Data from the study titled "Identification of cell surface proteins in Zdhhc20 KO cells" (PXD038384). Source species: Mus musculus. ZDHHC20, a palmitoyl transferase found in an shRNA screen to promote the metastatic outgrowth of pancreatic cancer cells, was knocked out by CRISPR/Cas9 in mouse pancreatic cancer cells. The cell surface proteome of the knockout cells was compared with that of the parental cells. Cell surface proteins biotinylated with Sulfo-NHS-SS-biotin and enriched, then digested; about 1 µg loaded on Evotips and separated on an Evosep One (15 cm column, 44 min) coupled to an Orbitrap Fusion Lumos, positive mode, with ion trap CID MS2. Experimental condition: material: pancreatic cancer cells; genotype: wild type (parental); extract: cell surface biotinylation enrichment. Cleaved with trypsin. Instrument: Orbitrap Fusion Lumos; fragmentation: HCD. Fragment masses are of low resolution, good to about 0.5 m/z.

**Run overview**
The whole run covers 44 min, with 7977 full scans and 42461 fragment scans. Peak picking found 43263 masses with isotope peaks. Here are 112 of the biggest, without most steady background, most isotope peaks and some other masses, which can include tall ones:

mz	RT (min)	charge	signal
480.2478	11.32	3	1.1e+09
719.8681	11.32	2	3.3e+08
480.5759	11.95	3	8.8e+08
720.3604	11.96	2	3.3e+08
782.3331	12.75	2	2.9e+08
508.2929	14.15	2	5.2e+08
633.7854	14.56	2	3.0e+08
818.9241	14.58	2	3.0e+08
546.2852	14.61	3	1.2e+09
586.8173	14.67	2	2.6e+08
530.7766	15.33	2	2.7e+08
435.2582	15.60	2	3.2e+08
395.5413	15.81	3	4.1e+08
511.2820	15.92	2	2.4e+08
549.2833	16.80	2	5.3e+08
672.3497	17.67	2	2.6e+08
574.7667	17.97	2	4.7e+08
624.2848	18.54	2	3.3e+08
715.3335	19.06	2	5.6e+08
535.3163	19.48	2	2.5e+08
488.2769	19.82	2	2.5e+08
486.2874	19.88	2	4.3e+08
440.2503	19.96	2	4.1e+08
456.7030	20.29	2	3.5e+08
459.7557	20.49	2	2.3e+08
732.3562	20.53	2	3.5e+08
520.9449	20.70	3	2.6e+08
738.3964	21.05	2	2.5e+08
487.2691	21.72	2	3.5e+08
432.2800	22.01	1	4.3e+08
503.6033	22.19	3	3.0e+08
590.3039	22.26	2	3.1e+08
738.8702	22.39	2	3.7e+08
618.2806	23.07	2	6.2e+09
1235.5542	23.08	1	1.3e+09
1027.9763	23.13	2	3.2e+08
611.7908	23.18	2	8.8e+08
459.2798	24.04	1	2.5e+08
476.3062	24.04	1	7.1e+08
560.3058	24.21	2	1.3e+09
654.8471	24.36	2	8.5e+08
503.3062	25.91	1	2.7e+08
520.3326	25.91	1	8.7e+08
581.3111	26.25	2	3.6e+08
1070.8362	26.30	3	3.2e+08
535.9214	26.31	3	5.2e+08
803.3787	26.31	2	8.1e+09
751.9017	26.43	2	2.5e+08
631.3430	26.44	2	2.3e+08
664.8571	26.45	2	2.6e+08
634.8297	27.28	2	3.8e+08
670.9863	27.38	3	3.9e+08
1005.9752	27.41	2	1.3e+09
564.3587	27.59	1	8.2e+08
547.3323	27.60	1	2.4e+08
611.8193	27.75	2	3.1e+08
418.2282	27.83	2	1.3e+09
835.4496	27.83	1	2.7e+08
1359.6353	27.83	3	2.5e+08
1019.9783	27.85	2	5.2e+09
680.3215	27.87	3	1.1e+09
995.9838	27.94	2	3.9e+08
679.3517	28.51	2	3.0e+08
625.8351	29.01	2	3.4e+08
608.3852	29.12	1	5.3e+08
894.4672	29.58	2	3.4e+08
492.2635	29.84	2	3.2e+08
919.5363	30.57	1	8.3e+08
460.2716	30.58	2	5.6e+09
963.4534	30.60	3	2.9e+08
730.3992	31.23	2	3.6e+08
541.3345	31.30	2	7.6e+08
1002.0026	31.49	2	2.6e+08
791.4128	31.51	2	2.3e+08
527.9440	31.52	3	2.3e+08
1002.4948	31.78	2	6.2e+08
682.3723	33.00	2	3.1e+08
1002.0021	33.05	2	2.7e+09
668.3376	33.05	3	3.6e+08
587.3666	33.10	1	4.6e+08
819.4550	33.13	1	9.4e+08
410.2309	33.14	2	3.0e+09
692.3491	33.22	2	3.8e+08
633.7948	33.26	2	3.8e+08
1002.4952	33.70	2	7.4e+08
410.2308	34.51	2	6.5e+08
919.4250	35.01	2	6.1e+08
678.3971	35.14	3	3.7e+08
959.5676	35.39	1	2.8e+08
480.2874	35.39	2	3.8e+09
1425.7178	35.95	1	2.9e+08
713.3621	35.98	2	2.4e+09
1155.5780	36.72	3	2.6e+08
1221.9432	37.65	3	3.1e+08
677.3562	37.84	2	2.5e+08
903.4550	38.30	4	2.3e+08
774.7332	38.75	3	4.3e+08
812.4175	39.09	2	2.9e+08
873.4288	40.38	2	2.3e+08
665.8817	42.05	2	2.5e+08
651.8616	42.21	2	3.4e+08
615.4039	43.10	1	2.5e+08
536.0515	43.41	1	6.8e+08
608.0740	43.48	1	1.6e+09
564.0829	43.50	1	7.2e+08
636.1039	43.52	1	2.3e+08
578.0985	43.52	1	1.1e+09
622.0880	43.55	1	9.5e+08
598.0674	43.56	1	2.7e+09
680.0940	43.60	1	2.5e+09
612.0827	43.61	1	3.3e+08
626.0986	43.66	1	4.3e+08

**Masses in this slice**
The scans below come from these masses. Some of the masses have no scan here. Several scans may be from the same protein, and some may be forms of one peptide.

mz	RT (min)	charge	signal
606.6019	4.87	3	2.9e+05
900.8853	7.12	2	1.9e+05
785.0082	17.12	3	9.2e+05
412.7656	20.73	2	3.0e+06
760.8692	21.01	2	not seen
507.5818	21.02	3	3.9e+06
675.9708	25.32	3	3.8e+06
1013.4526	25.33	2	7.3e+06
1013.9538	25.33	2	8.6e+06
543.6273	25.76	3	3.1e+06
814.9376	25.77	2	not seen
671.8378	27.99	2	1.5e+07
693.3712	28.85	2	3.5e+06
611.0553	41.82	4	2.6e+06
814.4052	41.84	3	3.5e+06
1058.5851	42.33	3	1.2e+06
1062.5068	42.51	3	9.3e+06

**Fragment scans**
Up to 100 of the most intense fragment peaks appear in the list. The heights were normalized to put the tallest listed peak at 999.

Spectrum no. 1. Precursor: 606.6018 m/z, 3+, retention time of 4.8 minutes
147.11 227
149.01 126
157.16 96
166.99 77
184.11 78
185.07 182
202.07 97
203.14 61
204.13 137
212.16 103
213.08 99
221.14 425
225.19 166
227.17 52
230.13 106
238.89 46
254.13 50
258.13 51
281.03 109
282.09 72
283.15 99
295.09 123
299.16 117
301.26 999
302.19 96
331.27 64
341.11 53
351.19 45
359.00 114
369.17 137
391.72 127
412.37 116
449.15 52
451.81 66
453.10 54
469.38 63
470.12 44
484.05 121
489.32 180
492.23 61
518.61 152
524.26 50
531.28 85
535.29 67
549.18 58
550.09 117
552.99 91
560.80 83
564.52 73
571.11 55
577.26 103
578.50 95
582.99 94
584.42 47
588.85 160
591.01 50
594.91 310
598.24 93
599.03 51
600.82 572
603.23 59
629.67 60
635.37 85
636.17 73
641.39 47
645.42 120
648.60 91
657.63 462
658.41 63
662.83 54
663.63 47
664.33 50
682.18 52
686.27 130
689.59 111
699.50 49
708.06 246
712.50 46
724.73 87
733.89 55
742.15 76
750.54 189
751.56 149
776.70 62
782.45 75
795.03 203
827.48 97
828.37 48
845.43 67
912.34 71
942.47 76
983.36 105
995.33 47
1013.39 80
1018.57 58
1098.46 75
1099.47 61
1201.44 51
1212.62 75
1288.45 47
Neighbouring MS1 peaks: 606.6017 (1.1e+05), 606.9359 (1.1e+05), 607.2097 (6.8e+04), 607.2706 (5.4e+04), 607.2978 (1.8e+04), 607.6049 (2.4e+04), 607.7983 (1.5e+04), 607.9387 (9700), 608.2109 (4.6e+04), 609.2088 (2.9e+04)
Plausible peptides: {"QTSSTTNDSNHNTEPGK": 0.99}
Source protein: Tumor necrosis factor receptor superfamily member 10B (Tnfrsf10b, Q9QZM4)
Fragment annotation:
y1: 147.11
y2: 204.13
y3: 301.26
y5: 531.28
y6: 645.42
y7: 782.45
y7^2+: 391.72
y9: 983.36
y9^2+: 492.23
y10: 1098.46
y10^2+: 550.09
y11: 1212.62
y12^2+: 657.63
y13^2+: 708.06
y15^2+: 795.03
y16^2+: 845.43
b2: 230.13
b10^2+: 518.61
y3-H2O: 283.15
b2-H2O: 212.16
b3-H2O: 299.16
b12-H2O^2+: 635.37
b14-H2O^2+: 750.54
b16-H2O^2+: 827.48
a2: 202.07
precursor-H2O^3+: 600.82
y10 M+1: 1099.47

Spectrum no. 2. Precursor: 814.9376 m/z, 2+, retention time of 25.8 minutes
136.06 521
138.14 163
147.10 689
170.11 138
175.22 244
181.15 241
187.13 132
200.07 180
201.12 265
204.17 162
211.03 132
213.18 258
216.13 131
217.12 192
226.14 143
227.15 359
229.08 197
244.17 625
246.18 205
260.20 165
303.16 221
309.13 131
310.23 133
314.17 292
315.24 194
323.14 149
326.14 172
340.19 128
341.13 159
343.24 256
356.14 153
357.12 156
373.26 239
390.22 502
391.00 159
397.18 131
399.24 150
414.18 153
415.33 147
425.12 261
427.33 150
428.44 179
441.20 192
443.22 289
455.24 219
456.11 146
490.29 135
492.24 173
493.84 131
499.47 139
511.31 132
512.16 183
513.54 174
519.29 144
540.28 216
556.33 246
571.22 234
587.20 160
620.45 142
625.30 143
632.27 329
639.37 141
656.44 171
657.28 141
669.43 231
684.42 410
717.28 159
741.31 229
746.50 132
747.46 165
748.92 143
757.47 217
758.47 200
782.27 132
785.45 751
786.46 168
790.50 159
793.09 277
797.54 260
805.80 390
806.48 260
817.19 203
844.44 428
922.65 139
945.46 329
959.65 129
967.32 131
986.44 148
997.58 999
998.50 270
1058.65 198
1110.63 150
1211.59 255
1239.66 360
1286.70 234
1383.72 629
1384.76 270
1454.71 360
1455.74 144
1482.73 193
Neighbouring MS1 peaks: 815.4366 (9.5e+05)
Plausible peptides: {"SRVPMITPDLESGVK": 0.99}
Source protein: Plexin-A2 (Plxna2, P70207)
Fragment annotation:
y1: 147.10
y2: 246.18
y3: 303.16
y4: 390.22
y5: 519.29
y6: 632.27
y7: 747.46
y8: 844.44
y9: 945.46
y10: 1058.65
y12: 1286.70
b2: 244.17
b3: 343.24
b5: 571.22
b6: 684.42
b7: 785.45
b9: 997.58
b10: 1110.63
b11: 1239.66
b13: 1383.72
b14: 1482.73
y4-NH3: 373.26
b2-H2O: 226.14
b2-NH3: 227.15
b3-NH3: 326.14
a2: 216.13
a6: 656.44
a7: 757.47
precursor-H2O^2+: 805.80
b7 M+1: 786.46
b9 M+1: 998.50
b13 M+1: 1384.76

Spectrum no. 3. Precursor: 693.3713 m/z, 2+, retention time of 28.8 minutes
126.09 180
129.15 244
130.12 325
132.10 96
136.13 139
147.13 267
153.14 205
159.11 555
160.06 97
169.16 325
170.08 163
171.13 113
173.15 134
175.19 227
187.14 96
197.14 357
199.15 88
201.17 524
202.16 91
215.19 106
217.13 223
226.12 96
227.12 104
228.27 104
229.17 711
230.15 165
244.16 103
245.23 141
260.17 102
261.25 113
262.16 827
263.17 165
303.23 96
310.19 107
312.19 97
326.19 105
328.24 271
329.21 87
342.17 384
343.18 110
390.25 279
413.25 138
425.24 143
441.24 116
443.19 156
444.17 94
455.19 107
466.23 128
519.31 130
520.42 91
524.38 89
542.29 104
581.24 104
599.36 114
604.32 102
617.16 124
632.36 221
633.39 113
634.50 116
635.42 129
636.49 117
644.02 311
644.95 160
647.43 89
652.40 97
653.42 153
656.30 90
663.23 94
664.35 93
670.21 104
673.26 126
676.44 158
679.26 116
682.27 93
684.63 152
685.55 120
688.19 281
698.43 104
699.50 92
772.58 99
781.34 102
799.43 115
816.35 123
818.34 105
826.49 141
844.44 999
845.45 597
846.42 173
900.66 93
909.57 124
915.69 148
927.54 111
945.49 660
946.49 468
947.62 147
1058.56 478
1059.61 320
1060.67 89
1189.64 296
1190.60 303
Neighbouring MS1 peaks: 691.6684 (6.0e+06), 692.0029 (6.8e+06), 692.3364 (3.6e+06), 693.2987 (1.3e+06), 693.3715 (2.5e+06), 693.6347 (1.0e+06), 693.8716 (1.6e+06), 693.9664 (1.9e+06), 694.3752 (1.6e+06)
Relative to scan 2, the neutral mass is about 243.13 Da lighter. The peaks in common include that scan's y1, y3, y4, y5, y6, y8, y9 and y10. Moved by the same mass: that scan's b5 to 328.24 (b3 here), b6 to 441.24 (b4 here), b7 to 542.29 (b5 here).
Plausible peptides: {"VPMITPDLESGVK": 0.99}
Source protein: Plexin-A2 (Plxna2, P70207)
Fragment annotation:
y1: 147.13
y3: 303.23
y4: 390.25
y5: 519.31
y6: 632.36
y8: 844.44
y9: 945.49
y10: 1058.56
y11: 1189.64
y12^2+: 644.02
b2: 197.14
b3: 328.24
b4: 441.24
b5: 542.29
y1-H2O: 129.15
y1-NH3: 130.12
y2-NH3: 229.17
y8-H2O: 826.49
b3-H2O: 310.19
b5-H2O: 524.38
a2: 169.16
a4: 413.25
precursor-H2O^2+: 684.63
y6 M+1: 633.39
y8 M+1: 845.45
y9 M+1: 946.49
y10 M+1: 1059.61

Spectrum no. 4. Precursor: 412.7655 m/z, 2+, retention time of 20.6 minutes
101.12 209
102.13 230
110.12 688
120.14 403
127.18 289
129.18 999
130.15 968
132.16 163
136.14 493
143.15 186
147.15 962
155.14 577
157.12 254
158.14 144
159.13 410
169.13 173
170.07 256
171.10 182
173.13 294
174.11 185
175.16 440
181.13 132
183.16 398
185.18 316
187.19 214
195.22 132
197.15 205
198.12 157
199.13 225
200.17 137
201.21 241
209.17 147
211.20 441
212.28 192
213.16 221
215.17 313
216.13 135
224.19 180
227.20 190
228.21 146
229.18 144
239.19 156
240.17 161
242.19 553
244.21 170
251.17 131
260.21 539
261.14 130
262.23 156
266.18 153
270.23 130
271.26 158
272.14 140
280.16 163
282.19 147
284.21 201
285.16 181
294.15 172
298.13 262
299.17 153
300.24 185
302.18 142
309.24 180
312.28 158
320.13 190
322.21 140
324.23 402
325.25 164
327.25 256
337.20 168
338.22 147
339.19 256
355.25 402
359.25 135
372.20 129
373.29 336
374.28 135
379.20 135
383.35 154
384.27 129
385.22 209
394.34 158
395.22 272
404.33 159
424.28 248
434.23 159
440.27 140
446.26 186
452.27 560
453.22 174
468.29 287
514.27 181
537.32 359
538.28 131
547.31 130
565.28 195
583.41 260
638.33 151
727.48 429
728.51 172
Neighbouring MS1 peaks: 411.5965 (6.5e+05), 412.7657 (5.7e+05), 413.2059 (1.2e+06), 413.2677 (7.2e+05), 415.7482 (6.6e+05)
Plausible peptides: {"PGSPIILK": 0.99}
Source protein: Plexin-A2 (Plxna2, P70207)
Fragment annotation:
y1: 147.15
y2: 260.21
y3: 373.29
y5: 583.41
y7: 727.48
b2: 155.14
b4: 339.19
b5: 452.27
b6: 565.28
y1-H2O: 129.18
y3-H2O: 355.25
b3-H2O: 224.19
b5-H2O: 434.23
b6-H2O: 547.31
a2: 127.18
b3 or y2-H2O: 242.19
b5 M+1: 453.22
y7 M+1: 728.51

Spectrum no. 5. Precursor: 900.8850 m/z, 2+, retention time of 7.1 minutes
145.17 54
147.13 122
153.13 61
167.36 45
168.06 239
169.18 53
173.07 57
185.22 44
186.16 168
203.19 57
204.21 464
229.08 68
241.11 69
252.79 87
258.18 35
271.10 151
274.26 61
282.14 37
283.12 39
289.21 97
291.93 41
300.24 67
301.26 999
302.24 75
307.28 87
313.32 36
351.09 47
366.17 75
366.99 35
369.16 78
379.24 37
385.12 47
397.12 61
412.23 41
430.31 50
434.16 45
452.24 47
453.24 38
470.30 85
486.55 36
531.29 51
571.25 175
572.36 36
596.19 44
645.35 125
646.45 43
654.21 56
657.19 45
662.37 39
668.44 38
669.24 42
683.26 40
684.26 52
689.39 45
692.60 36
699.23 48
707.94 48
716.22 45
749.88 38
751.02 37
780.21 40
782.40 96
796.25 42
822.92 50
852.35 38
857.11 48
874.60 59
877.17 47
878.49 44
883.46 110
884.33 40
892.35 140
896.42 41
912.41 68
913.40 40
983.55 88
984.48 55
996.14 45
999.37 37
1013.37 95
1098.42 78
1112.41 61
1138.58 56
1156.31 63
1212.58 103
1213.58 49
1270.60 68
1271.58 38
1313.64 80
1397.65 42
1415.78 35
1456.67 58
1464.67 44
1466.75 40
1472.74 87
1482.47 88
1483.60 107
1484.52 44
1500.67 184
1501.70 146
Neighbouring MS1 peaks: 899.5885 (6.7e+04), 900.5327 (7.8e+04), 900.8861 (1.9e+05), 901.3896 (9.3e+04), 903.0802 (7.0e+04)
Compared with scan 1, this peptide measures about 17.03 Da lighter. Shared peaks include scan 1's y1, y2, y3, y5, y6, y7, y9 and y11.
Plausible peptides: {"(-17.03)-QTSSTTNDSNHNTEPGK": 0.99}
Source protein: Tumor necrosis factor receptor superfamily member 10B (Tnfrsf10b, Q9QZM4)
Fragment annotation:
y1: 147.13
y2: 204.21
y3: 301.26
y4: 430.31
y5: 531.29
y6: 645.35
y7: 782.40
y8: 896.42
y9: 983.55
y11: 1212.58
y12: 1313.64
y14: 1501.70
b3: 300.24
b12: 1270.60
b14: 1500.67
y2-H2O: 186.16
y4-H2O: 412.23
y8-H2O: 878.49
y13-NH3: 1397.65
b3-H2O: 282.14
b3-NH3: 283.12
b4-H2O: 369.16
b5-H2O: 470.30
b6-H2O: 571.25
b11-H2O: 1138.58
b14-H2O: 1482.47
b14-NH3: 1483.60
a2: 185.22
a14: 1472.74
y6 M+1: 646.45
y9 M+1: 984.48
y11 M+1: 1213.58
b12 M+1: 1271.58
b14-NH3 M+1: 1484.52

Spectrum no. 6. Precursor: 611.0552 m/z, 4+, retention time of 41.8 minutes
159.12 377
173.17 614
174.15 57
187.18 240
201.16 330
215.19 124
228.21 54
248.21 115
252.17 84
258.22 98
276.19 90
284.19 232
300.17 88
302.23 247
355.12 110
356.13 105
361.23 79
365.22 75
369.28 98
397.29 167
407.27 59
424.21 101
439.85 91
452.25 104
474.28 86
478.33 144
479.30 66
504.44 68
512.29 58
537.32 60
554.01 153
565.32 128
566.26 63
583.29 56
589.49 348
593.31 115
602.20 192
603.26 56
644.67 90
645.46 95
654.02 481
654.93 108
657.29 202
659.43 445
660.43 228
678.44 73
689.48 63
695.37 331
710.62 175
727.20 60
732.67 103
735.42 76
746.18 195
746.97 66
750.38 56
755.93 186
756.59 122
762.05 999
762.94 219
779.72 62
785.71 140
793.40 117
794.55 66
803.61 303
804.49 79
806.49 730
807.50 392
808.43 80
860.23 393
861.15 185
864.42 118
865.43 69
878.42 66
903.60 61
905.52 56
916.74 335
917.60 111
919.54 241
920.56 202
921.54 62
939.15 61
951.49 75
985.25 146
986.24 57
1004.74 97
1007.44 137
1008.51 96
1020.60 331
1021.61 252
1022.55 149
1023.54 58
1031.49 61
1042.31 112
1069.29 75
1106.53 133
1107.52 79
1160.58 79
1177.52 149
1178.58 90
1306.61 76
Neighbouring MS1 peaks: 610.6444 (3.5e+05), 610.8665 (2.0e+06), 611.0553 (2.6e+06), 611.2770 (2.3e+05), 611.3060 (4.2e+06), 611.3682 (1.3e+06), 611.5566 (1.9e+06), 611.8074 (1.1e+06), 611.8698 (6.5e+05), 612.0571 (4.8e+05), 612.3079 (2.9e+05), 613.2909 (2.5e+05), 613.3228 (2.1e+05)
Plausible peptides: {"SASINHLLDALEAVEERDAMEK": 0.99}
Source protein: Tumor necrosis factor receptor superfamily member 10B (Tnfrsf10b, Q9QZM4)
Fragment annotation:
y2: 276.19
y3: 407.27
y4: 478.33
y5: 593.31
y7: 878.42
y7^2+: 439.85
y8: 1007.44
y8^2+: 504.44
y9: 1106.53
y9^2+: 554.01
y10: 1177.52
y10^2+: 589.49
y11: 1306.61
y11^2+: 654.02
y12^2+: 710.62
y13^2+: 746.18
y14^2+: 803.61
y15^2+: 860.23
y16^2+: 916.74
y17^2+: 985.25
y17^3+: 657.29
y18^2+: 1042.31
y20^3+: 762.05
y21^3+: 785.71
b2: 159.12
b9: 951.49
y2-H2O: 258.22
y10-NH3: 1160.58
b13-H2O^2+: 659.43
y18^3+ or a7: 695.37
y8 M+1: 1008.51
y9 M+1: 1107.52
y10 M+1: 1178.58

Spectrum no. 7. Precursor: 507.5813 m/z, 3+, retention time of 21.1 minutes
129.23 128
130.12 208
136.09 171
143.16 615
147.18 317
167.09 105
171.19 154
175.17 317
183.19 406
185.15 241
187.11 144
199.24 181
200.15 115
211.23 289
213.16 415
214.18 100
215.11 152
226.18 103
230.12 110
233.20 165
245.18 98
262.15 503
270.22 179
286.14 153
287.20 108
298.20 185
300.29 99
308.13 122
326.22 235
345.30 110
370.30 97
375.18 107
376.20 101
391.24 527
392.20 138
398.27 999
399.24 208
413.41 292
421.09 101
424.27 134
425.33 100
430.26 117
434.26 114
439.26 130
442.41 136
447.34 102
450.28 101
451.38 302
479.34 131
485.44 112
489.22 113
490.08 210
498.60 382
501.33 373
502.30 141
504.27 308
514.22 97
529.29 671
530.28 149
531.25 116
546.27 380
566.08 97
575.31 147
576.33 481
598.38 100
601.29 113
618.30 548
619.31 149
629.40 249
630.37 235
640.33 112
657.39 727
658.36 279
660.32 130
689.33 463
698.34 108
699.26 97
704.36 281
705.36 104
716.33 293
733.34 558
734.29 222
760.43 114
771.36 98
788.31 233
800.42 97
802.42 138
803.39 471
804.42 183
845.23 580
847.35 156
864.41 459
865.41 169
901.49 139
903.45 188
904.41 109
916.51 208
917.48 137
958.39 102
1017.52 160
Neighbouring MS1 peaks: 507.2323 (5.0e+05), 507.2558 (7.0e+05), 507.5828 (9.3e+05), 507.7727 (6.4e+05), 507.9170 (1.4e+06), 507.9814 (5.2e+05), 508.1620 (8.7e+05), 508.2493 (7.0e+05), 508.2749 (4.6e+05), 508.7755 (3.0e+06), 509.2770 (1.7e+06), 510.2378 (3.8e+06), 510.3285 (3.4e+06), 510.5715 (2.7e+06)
Plausible peptides: {"RLQMQMDNLESR": 0.99}
Source protein: Plexin-A2 (Plxna2, P70207) (or a close relative)
Fragment annotation:
y1: 175.17
y2: 262.15
y3: 391.24
y4: 504.27
y5: 618.30
y6: 733.34
y7: 864.41
b2: 270.22
b3: 398.27
b4: 529.29
b5: 657.39
b6: 788.31
b7: 903.45
b8: 1017.52
b9^2+: 566.08
y2-NH3: 245.18
y5-NH3: 601.29
b5-NH3: 640.33
a3: 370.30
a5: 629.40
y3 M+1: 392.20
b3 M+1: 399.24
b4 M+1: 530.28
y5 M+1: 619.31
b5 M+1: 658.36
y6 M+1: 734.29
y7 M+1: 865.41
b7 M+1: 904.41

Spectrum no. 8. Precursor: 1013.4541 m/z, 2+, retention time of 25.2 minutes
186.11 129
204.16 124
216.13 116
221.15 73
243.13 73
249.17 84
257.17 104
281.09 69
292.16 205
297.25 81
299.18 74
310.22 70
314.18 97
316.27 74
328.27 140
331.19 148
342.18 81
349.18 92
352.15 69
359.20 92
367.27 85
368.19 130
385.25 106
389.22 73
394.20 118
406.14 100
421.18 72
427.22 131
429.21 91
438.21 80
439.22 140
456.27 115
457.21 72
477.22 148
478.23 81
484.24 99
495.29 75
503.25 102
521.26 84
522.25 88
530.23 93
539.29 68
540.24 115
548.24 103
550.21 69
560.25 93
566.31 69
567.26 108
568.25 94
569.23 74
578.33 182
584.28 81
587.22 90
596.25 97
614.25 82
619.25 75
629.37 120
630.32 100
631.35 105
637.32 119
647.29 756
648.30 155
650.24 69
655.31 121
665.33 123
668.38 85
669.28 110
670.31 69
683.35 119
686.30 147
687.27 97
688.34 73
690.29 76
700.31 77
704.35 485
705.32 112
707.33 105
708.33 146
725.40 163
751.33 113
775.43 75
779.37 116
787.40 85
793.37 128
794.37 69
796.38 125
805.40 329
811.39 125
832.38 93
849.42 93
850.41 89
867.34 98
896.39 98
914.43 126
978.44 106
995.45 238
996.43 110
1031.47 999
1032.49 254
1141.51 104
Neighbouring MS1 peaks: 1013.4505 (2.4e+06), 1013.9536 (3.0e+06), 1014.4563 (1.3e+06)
Plausible peptides: {"FTYQNAAAQPETGPGGSQCV": 0.99}
Source protein: Tumor necrosis factor receptor superfamily member 10B (Tnfrsf10b, Q9QZM4)
Fragment annotation:
y3: 349.18
y6: 550.21
y7: 647.29
y8: 704.35
y9: 805.40
y11: 1031.47
b2: 249.17
b4: 540.24
b6: 725.40
b7: 796.38
b8: 867.34
b9: 995.45
y3-H2O: 331.19
y8-H2O: 686.30
y9-H2O: 787.40
y12-H2O: 1141.51
b3-H2O: 394.20
b4-H2O: 522.25
b5-NH3: 637.32
b6-H2O: 707.33
b6-NH3: 708.33
b7-NH3: 779.37
b8-H2O: 849.42
b9-NH3: 978.44
y7 M+1: 648.30
y8 M+1: 705.32
b9 M+1: 996.43
y11 M+1: 1032.49

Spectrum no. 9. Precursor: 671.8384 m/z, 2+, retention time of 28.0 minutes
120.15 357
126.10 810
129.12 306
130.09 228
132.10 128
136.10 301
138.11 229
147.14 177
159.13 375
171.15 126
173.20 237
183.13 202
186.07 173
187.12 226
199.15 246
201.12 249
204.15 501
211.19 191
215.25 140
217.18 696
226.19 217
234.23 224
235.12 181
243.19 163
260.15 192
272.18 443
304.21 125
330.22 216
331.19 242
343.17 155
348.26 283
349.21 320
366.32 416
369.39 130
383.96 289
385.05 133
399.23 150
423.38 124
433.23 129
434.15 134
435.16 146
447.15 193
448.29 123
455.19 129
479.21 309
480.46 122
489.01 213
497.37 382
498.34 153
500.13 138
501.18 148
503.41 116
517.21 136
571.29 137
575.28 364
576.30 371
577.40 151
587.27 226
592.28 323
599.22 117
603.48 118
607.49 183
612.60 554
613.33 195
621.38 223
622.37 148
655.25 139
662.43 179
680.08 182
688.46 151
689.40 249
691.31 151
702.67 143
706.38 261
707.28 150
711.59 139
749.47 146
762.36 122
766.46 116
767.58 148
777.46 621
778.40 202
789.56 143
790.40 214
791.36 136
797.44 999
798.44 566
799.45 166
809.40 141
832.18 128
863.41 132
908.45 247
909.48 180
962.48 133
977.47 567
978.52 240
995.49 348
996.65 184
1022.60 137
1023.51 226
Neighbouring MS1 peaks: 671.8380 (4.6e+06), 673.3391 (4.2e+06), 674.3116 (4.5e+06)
Plausible peptides: {"VEHLINAMSIES": 0.99}
Source protein: Plexin-A2 (Plxna2, P70207)
Fragment annotation:
y2: 235.12
y3: 348.26
y4: 435.16
y9: 977.47
b3: 366.32
b4: 479.21
b5: 592.28
b6: 706.38
b7: 777.46
b8: 908.45
b9: 995.49
b2-H2O: 211.19
b6-NH3: 689.40
a2: 201.12
b6 M+1: 707.28
b7 M+1: 778.40
b8 M+1: 909.48
y9 M+1: 978.52
b9 M+1: 996.65

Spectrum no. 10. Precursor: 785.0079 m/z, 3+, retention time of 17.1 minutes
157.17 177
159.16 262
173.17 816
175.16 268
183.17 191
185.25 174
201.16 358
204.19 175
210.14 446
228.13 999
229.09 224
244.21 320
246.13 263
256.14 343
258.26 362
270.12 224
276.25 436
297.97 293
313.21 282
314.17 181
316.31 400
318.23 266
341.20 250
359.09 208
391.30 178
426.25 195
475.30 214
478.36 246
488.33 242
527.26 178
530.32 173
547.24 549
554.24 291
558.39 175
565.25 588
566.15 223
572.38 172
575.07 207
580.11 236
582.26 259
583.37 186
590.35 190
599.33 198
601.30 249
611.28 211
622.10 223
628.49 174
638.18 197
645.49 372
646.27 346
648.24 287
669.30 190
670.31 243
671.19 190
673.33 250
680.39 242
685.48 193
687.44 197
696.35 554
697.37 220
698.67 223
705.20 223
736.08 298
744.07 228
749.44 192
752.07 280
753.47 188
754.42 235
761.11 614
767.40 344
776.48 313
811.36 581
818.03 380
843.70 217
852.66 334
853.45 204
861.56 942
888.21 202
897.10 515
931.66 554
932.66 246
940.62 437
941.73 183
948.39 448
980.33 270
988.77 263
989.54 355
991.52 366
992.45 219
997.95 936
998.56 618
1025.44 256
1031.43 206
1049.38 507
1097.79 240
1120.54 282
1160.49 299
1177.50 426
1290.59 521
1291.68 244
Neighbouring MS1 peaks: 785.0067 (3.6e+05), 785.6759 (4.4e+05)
Plausible peptides: {"ASSIDSASNTELQTHDMSSDEK": 0.99}
Source protein: Lipopolysaccharide-responsive and beige-like anchor protein (Lrba, Q9ESE1)
Fragment annotation:
y2: 276.25
y3: 391.30
y4: 478.36
y5: 565.25
y6: 696.35
y7: 811.36
y8: 948.39
y9: 1049.38
y10: 1177.50
y11: 1290.59
y13^2+: 761.11
y14^2+: 818.03
y15^2+: 861.56
y16^2+: 897.10
y17^2+: 940.62
y18^2+: 997.95
b2: 159.16
b3: 246.13
y9-H2O: 1031.43
y10-NH3: 1160.49
b3-H2O: 228.13
b4-H2O: 341.20
y5 M+1: 566.15
y6 M+1: 697.37
y11 M+1: 1291.68

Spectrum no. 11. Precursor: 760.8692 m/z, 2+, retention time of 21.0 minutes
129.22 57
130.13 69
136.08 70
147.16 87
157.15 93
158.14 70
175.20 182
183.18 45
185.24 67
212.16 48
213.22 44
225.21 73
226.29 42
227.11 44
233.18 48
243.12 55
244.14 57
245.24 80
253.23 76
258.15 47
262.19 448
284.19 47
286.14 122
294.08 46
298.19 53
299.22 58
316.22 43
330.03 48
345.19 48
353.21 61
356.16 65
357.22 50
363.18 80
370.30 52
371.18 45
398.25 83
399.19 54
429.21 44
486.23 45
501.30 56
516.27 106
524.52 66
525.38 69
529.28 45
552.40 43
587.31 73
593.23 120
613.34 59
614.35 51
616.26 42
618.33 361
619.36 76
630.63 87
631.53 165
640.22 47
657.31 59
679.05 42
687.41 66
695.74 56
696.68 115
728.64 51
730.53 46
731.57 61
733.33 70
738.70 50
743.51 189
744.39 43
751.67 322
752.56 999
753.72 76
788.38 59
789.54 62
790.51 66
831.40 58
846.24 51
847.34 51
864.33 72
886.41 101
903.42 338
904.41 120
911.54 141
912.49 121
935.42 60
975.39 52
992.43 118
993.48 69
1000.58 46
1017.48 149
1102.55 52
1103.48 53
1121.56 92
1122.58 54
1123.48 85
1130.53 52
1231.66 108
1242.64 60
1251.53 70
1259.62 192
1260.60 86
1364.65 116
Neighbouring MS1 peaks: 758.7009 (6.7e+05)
The same neutral mass as scan 7, in a different charge state and at about the same time. Shared peaks include that scan's b6, b7, b8, y1, y2, y5, y6 and y7.
Plausible peptides: {"RLQMQMDNLESR": 0.99}
Source protein: Plexin-A2 (Plxna2, P70207) (or a close relative)
Fragment annotation:
y1: 175.20
y2: 262.19
y5: 618.33
y6: 733.33
y7: 864.33
y8: 992.43
y9: 1123.48
y10: 1251.53
y11: 1364.65
b3: 398.25
b4: 529.28
b5: 657.31
b6: 788.38
b7: 903.42
b8: 1017.48
b9: 1130.53
b10: 1259.62
y1-H2O: 157.15
y2-H2O: 244.14
y2-NH3: 245.24
y7-NH3: 847.34
y8-NH3: 975.39
b2-NH3: 253.23
b7-NH3: 886.41
b10-NH3: 1242.64
a1: 129.22
a3: 370.30
a4: 501.30
a9: 1102.55
a10: 1231.66
precursor-H2O^2+: 751.67
y5 M+1: 619.36
b7 M+1: 904.41
y8 M+1: 993.48
b10 M+1: 1260.60

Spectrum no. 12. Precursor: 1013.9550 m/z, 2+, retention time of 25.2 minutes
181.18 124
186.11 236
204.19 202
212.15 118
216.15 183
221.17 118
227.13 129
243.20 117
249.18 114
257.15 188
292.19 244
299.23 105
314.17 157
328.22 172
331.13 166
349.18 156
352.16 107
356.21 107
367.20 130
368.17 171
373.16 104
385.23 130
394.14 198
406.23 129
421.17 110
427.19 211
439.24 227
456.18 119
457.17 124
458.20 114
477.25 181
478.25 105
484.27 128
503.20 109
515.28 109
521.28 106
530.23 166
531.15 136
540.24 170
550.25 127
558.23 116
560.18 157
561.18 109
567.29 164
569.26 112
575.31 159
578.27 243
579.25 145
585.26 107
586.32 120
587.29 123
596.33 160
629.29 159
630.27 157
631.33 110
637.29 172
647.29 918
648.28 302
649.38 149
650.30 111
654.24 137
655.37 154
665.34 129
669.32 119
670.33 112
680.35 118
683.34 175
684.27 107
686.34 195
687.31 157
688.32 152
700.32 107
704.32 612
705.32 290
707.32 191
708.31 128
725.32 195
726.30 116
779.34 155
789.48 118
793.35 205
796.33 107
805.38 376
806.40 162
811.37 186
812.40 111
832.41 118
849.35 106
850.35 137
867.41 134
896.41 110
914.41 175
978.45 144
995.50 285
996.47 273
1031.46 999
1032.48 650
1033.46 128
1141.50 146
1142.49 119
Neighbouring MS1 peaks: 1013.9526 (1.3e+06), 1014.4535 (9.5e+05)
Plausible peptides: {"FTYQNAAAQPETGPGGSQCV with an M+1 precursor": 0.99}
Source protein: Tumor necrosis factor receptor superfamily member 10B (Tnfrsf10b, Q9QZM4)
Fragment annotation:
y3: 349.18
y6: 550.25
y7: 647.29
y8: 704.32
y9: 805.38
y11: 1031.46
b2: 249.18
b4: 540.24
b5: 654.24
b6: 725.32
b7: 796.33
b8: 867.41
b9: 995.50
y3-H2O: 331.13
y7-H2O: 629.29
y8-H2O: 686.34
y12-H2O: 1141.50
b3-H2O: 394.14
b5-NH3: 637.29
b6-H2O: 707.32
b7-NH3: 779.34
b8-H2O: 849.35
b8-NH3: 850.35
b9-NH3: 978.45
a2 or y2: 221.17
y7 M+1: 648.28
y8 M+1: 705.32
b6 M+1: 726.30
y9 M+1: 806.40
y11 M+1: 1032.48

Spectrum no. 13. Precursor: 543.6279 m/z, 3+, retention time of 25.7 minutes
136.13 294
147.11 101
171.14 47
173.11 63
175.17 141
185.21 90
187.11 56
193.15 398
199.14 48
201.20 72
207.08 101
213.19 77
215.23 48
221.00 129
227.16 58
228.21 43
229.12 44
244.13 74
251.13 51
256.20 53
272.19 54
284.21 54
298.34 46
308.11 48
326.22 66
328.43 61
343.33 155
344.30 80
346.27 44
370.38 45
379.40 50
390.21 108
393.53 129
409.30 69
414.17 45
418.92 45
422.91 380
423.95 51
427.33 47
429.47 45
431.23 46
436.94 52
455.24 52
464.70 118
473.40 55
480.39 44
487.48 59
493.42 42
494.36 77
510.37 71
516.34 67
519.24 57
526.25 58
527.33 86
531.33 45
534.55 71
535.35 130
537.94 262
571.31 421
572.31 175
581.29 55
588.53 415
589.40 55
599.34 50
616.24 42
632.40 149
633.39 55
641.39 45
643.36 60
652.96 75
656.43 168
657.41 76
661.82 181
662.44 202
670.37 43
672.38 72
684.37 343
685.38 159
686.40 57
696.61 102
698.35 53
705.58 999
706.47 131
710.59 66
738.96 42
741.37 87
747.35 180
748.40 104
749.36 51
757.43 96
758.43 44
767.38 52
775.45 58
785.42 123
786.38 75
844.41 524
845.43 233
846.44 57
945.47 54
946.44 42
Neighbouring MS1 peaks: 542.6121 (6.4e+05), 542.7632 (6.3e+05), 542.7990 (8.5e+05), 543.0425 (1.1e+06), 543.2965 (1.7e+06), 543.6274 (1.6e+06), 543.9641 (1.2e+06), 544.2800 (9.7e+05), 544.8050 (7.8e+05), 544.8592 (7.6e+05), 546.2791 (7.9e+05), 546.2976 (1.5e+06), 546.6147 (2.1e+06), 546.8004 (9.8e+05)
The same neutral mass as scan 2, at another charge and at about the same time. Recurring here: that scan's b7, y1, y4, y5, y6, y7, y8 and y9.
Plausible peptides: {"SRVPMITPDLESGVK": 0.99}
Source protein: Plexin-A2 (Plxna2, P70207)
Fragment annotation:
y1: 147.11
y4: 390.21
y5: 519.24
y6: 632.40
y7: 747.35
y8: 844.41
y8^2+: 422.91
y9: 945.47
b2: 244.13
b5: 571.31
b6: 684.37
b7: 785.42
b7^2+: 393.53
b3-NH3: 326.22
a6: 656.43
precursor-H2O^3+: 537.94
b5 M+1: 572.31
y6 M+1: 633.39
b6 M+1: 685.38
y7 M+1: 748.40
b7 M+1: 786.38
y8 M+1: 845.43
y9 M+1: 946.44

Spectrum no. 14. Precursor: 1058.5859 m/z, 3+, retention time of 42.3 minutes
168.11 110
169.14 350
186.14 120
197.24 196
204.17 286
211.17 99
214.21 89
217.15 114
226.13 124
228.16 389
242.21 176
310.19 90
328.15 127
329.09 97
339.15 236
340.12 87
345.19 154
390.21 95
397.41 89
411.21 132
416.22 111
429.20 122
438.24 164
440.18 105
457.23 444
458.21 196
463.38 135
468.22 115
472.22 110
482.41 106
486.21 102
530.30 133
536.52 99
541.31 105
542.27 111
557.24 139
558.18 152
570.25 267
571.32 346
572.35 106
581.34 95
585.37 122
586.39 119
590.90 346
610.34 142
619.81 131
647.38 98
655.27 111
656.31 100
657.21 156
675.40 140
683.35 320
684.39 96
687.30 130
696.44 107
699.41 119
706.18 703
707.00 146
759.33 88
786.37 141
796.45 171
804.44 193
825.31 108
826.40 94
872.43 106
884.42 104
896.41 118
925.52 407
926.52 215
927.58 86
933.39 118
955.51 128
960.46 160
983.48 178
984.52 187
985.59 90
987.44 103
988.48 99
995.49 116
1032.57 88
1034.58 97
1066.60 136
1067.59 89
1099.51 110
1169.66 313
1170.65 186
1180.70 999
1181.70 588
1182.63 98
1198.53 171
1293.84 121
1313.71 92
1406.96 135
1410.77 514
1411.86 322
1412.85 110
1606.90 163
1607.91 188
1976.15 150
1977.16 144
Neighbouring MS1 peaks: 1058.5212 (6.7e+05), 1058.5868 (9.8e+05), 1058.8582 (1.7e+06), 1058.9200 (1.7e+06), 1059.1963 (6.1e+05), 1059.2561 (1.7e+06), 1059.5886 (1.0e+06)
Plausible peptides: {"INVSEDCPQLVPTEEILIPVGEVKPITLK": 0.90}
Source protein: Plexin-A2 (Plxna2, P70207)
Fragment annotation:
y5: 571.32
y6: 699.41
y9: 984.52
y10^2+: 542.27
y11: 1180.70
y11^2+: 590.90
y12: 1293.84
y12^2+: 647.38
y13: 1406.96
y15^2+: 825.31
y18: 1976.15
b2: 228.16
b10: 1099.51
b11: 1198.53
b16^2+: 884.42
y2-H2O: 242.21
y4-NH3: 457.23
y10-NH3: 1066.60
b2-NH3: 211.17
b3-NH3: 310.19
y5 M+1: 572.35
y9 M+1: 985.59
y10-NH3 M+1: 1067.59
y11 M+1: 1181.70
y18 M+1: 1977.16

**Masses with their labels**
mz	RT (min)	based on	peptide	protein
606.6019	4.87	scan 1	QTSSTTNDSNHNTEPGK	Tnfrsf10b
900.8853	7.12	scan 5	(-17.03)-QTSSTTNDSNHNTEPGK	Tnfrsf10b
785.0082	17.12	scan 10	ASSIDSASNTELQTHDMSSDEK	Lrba
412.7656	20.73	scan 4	PGSPIILK	Plxna2
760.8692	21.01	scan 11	RLQMQMDNLESR	Plxna2 (or a close relative)
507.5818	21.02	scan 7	RLQMQMDNLESR	Plxna2 (or a close relative)
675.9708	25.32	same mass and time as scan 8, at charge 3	FTYQNAAAQPETGPGGSQCV	Tnfrsf10b
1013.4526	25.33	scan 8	FTYQNAAAQPETGPGGSQCV	Tnfrsf10b
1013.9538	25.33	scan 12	FTYQNAAAQPETGPGGSQCV with an M+1 precursor	Tnfrsf10b
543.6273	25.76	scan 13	SRVPMITPDLESGVK	Plxna2
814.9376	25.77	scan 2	SRVPMITPDLESGVK	Plxna2
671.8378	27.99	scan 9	VEHLINAMSIES	Plxna2
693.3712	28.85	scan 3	VPMITPDLESGVK	Plxna2
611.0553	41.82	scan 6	SASINHLLDALEAVEERDAMEK	Tnfrsf10b
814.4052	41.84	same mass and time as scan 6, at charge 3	SASINHLLDALEAVEERDAMEK	Tnfrsf10b
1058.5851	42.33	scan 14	INVSEDCPQLVPTEEILIPVGEVKPITLK	Plxna2
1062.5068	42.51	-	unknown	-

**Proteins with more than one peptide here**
- Scans 1, 5, 6, 8 and 12: 3 peptides of Tumor necrosis factor receptor superfamily member 10B (Tnfrsf10b, Q9QZM4). These scans cover residues 235-251, 330-351 and 362-381 of its 381 residues.
- Scans 2, 3, 4, 7, 9, 11, 13 and 14: 6 peptides of Plexin-A2 (Plxna2, P70207). These scans cover residues 695-723, 1158-1165, 1273-1284, 1636-1650 and 1883-1894 of its 1894 residues. 1 of the peptides could also come from a close relative.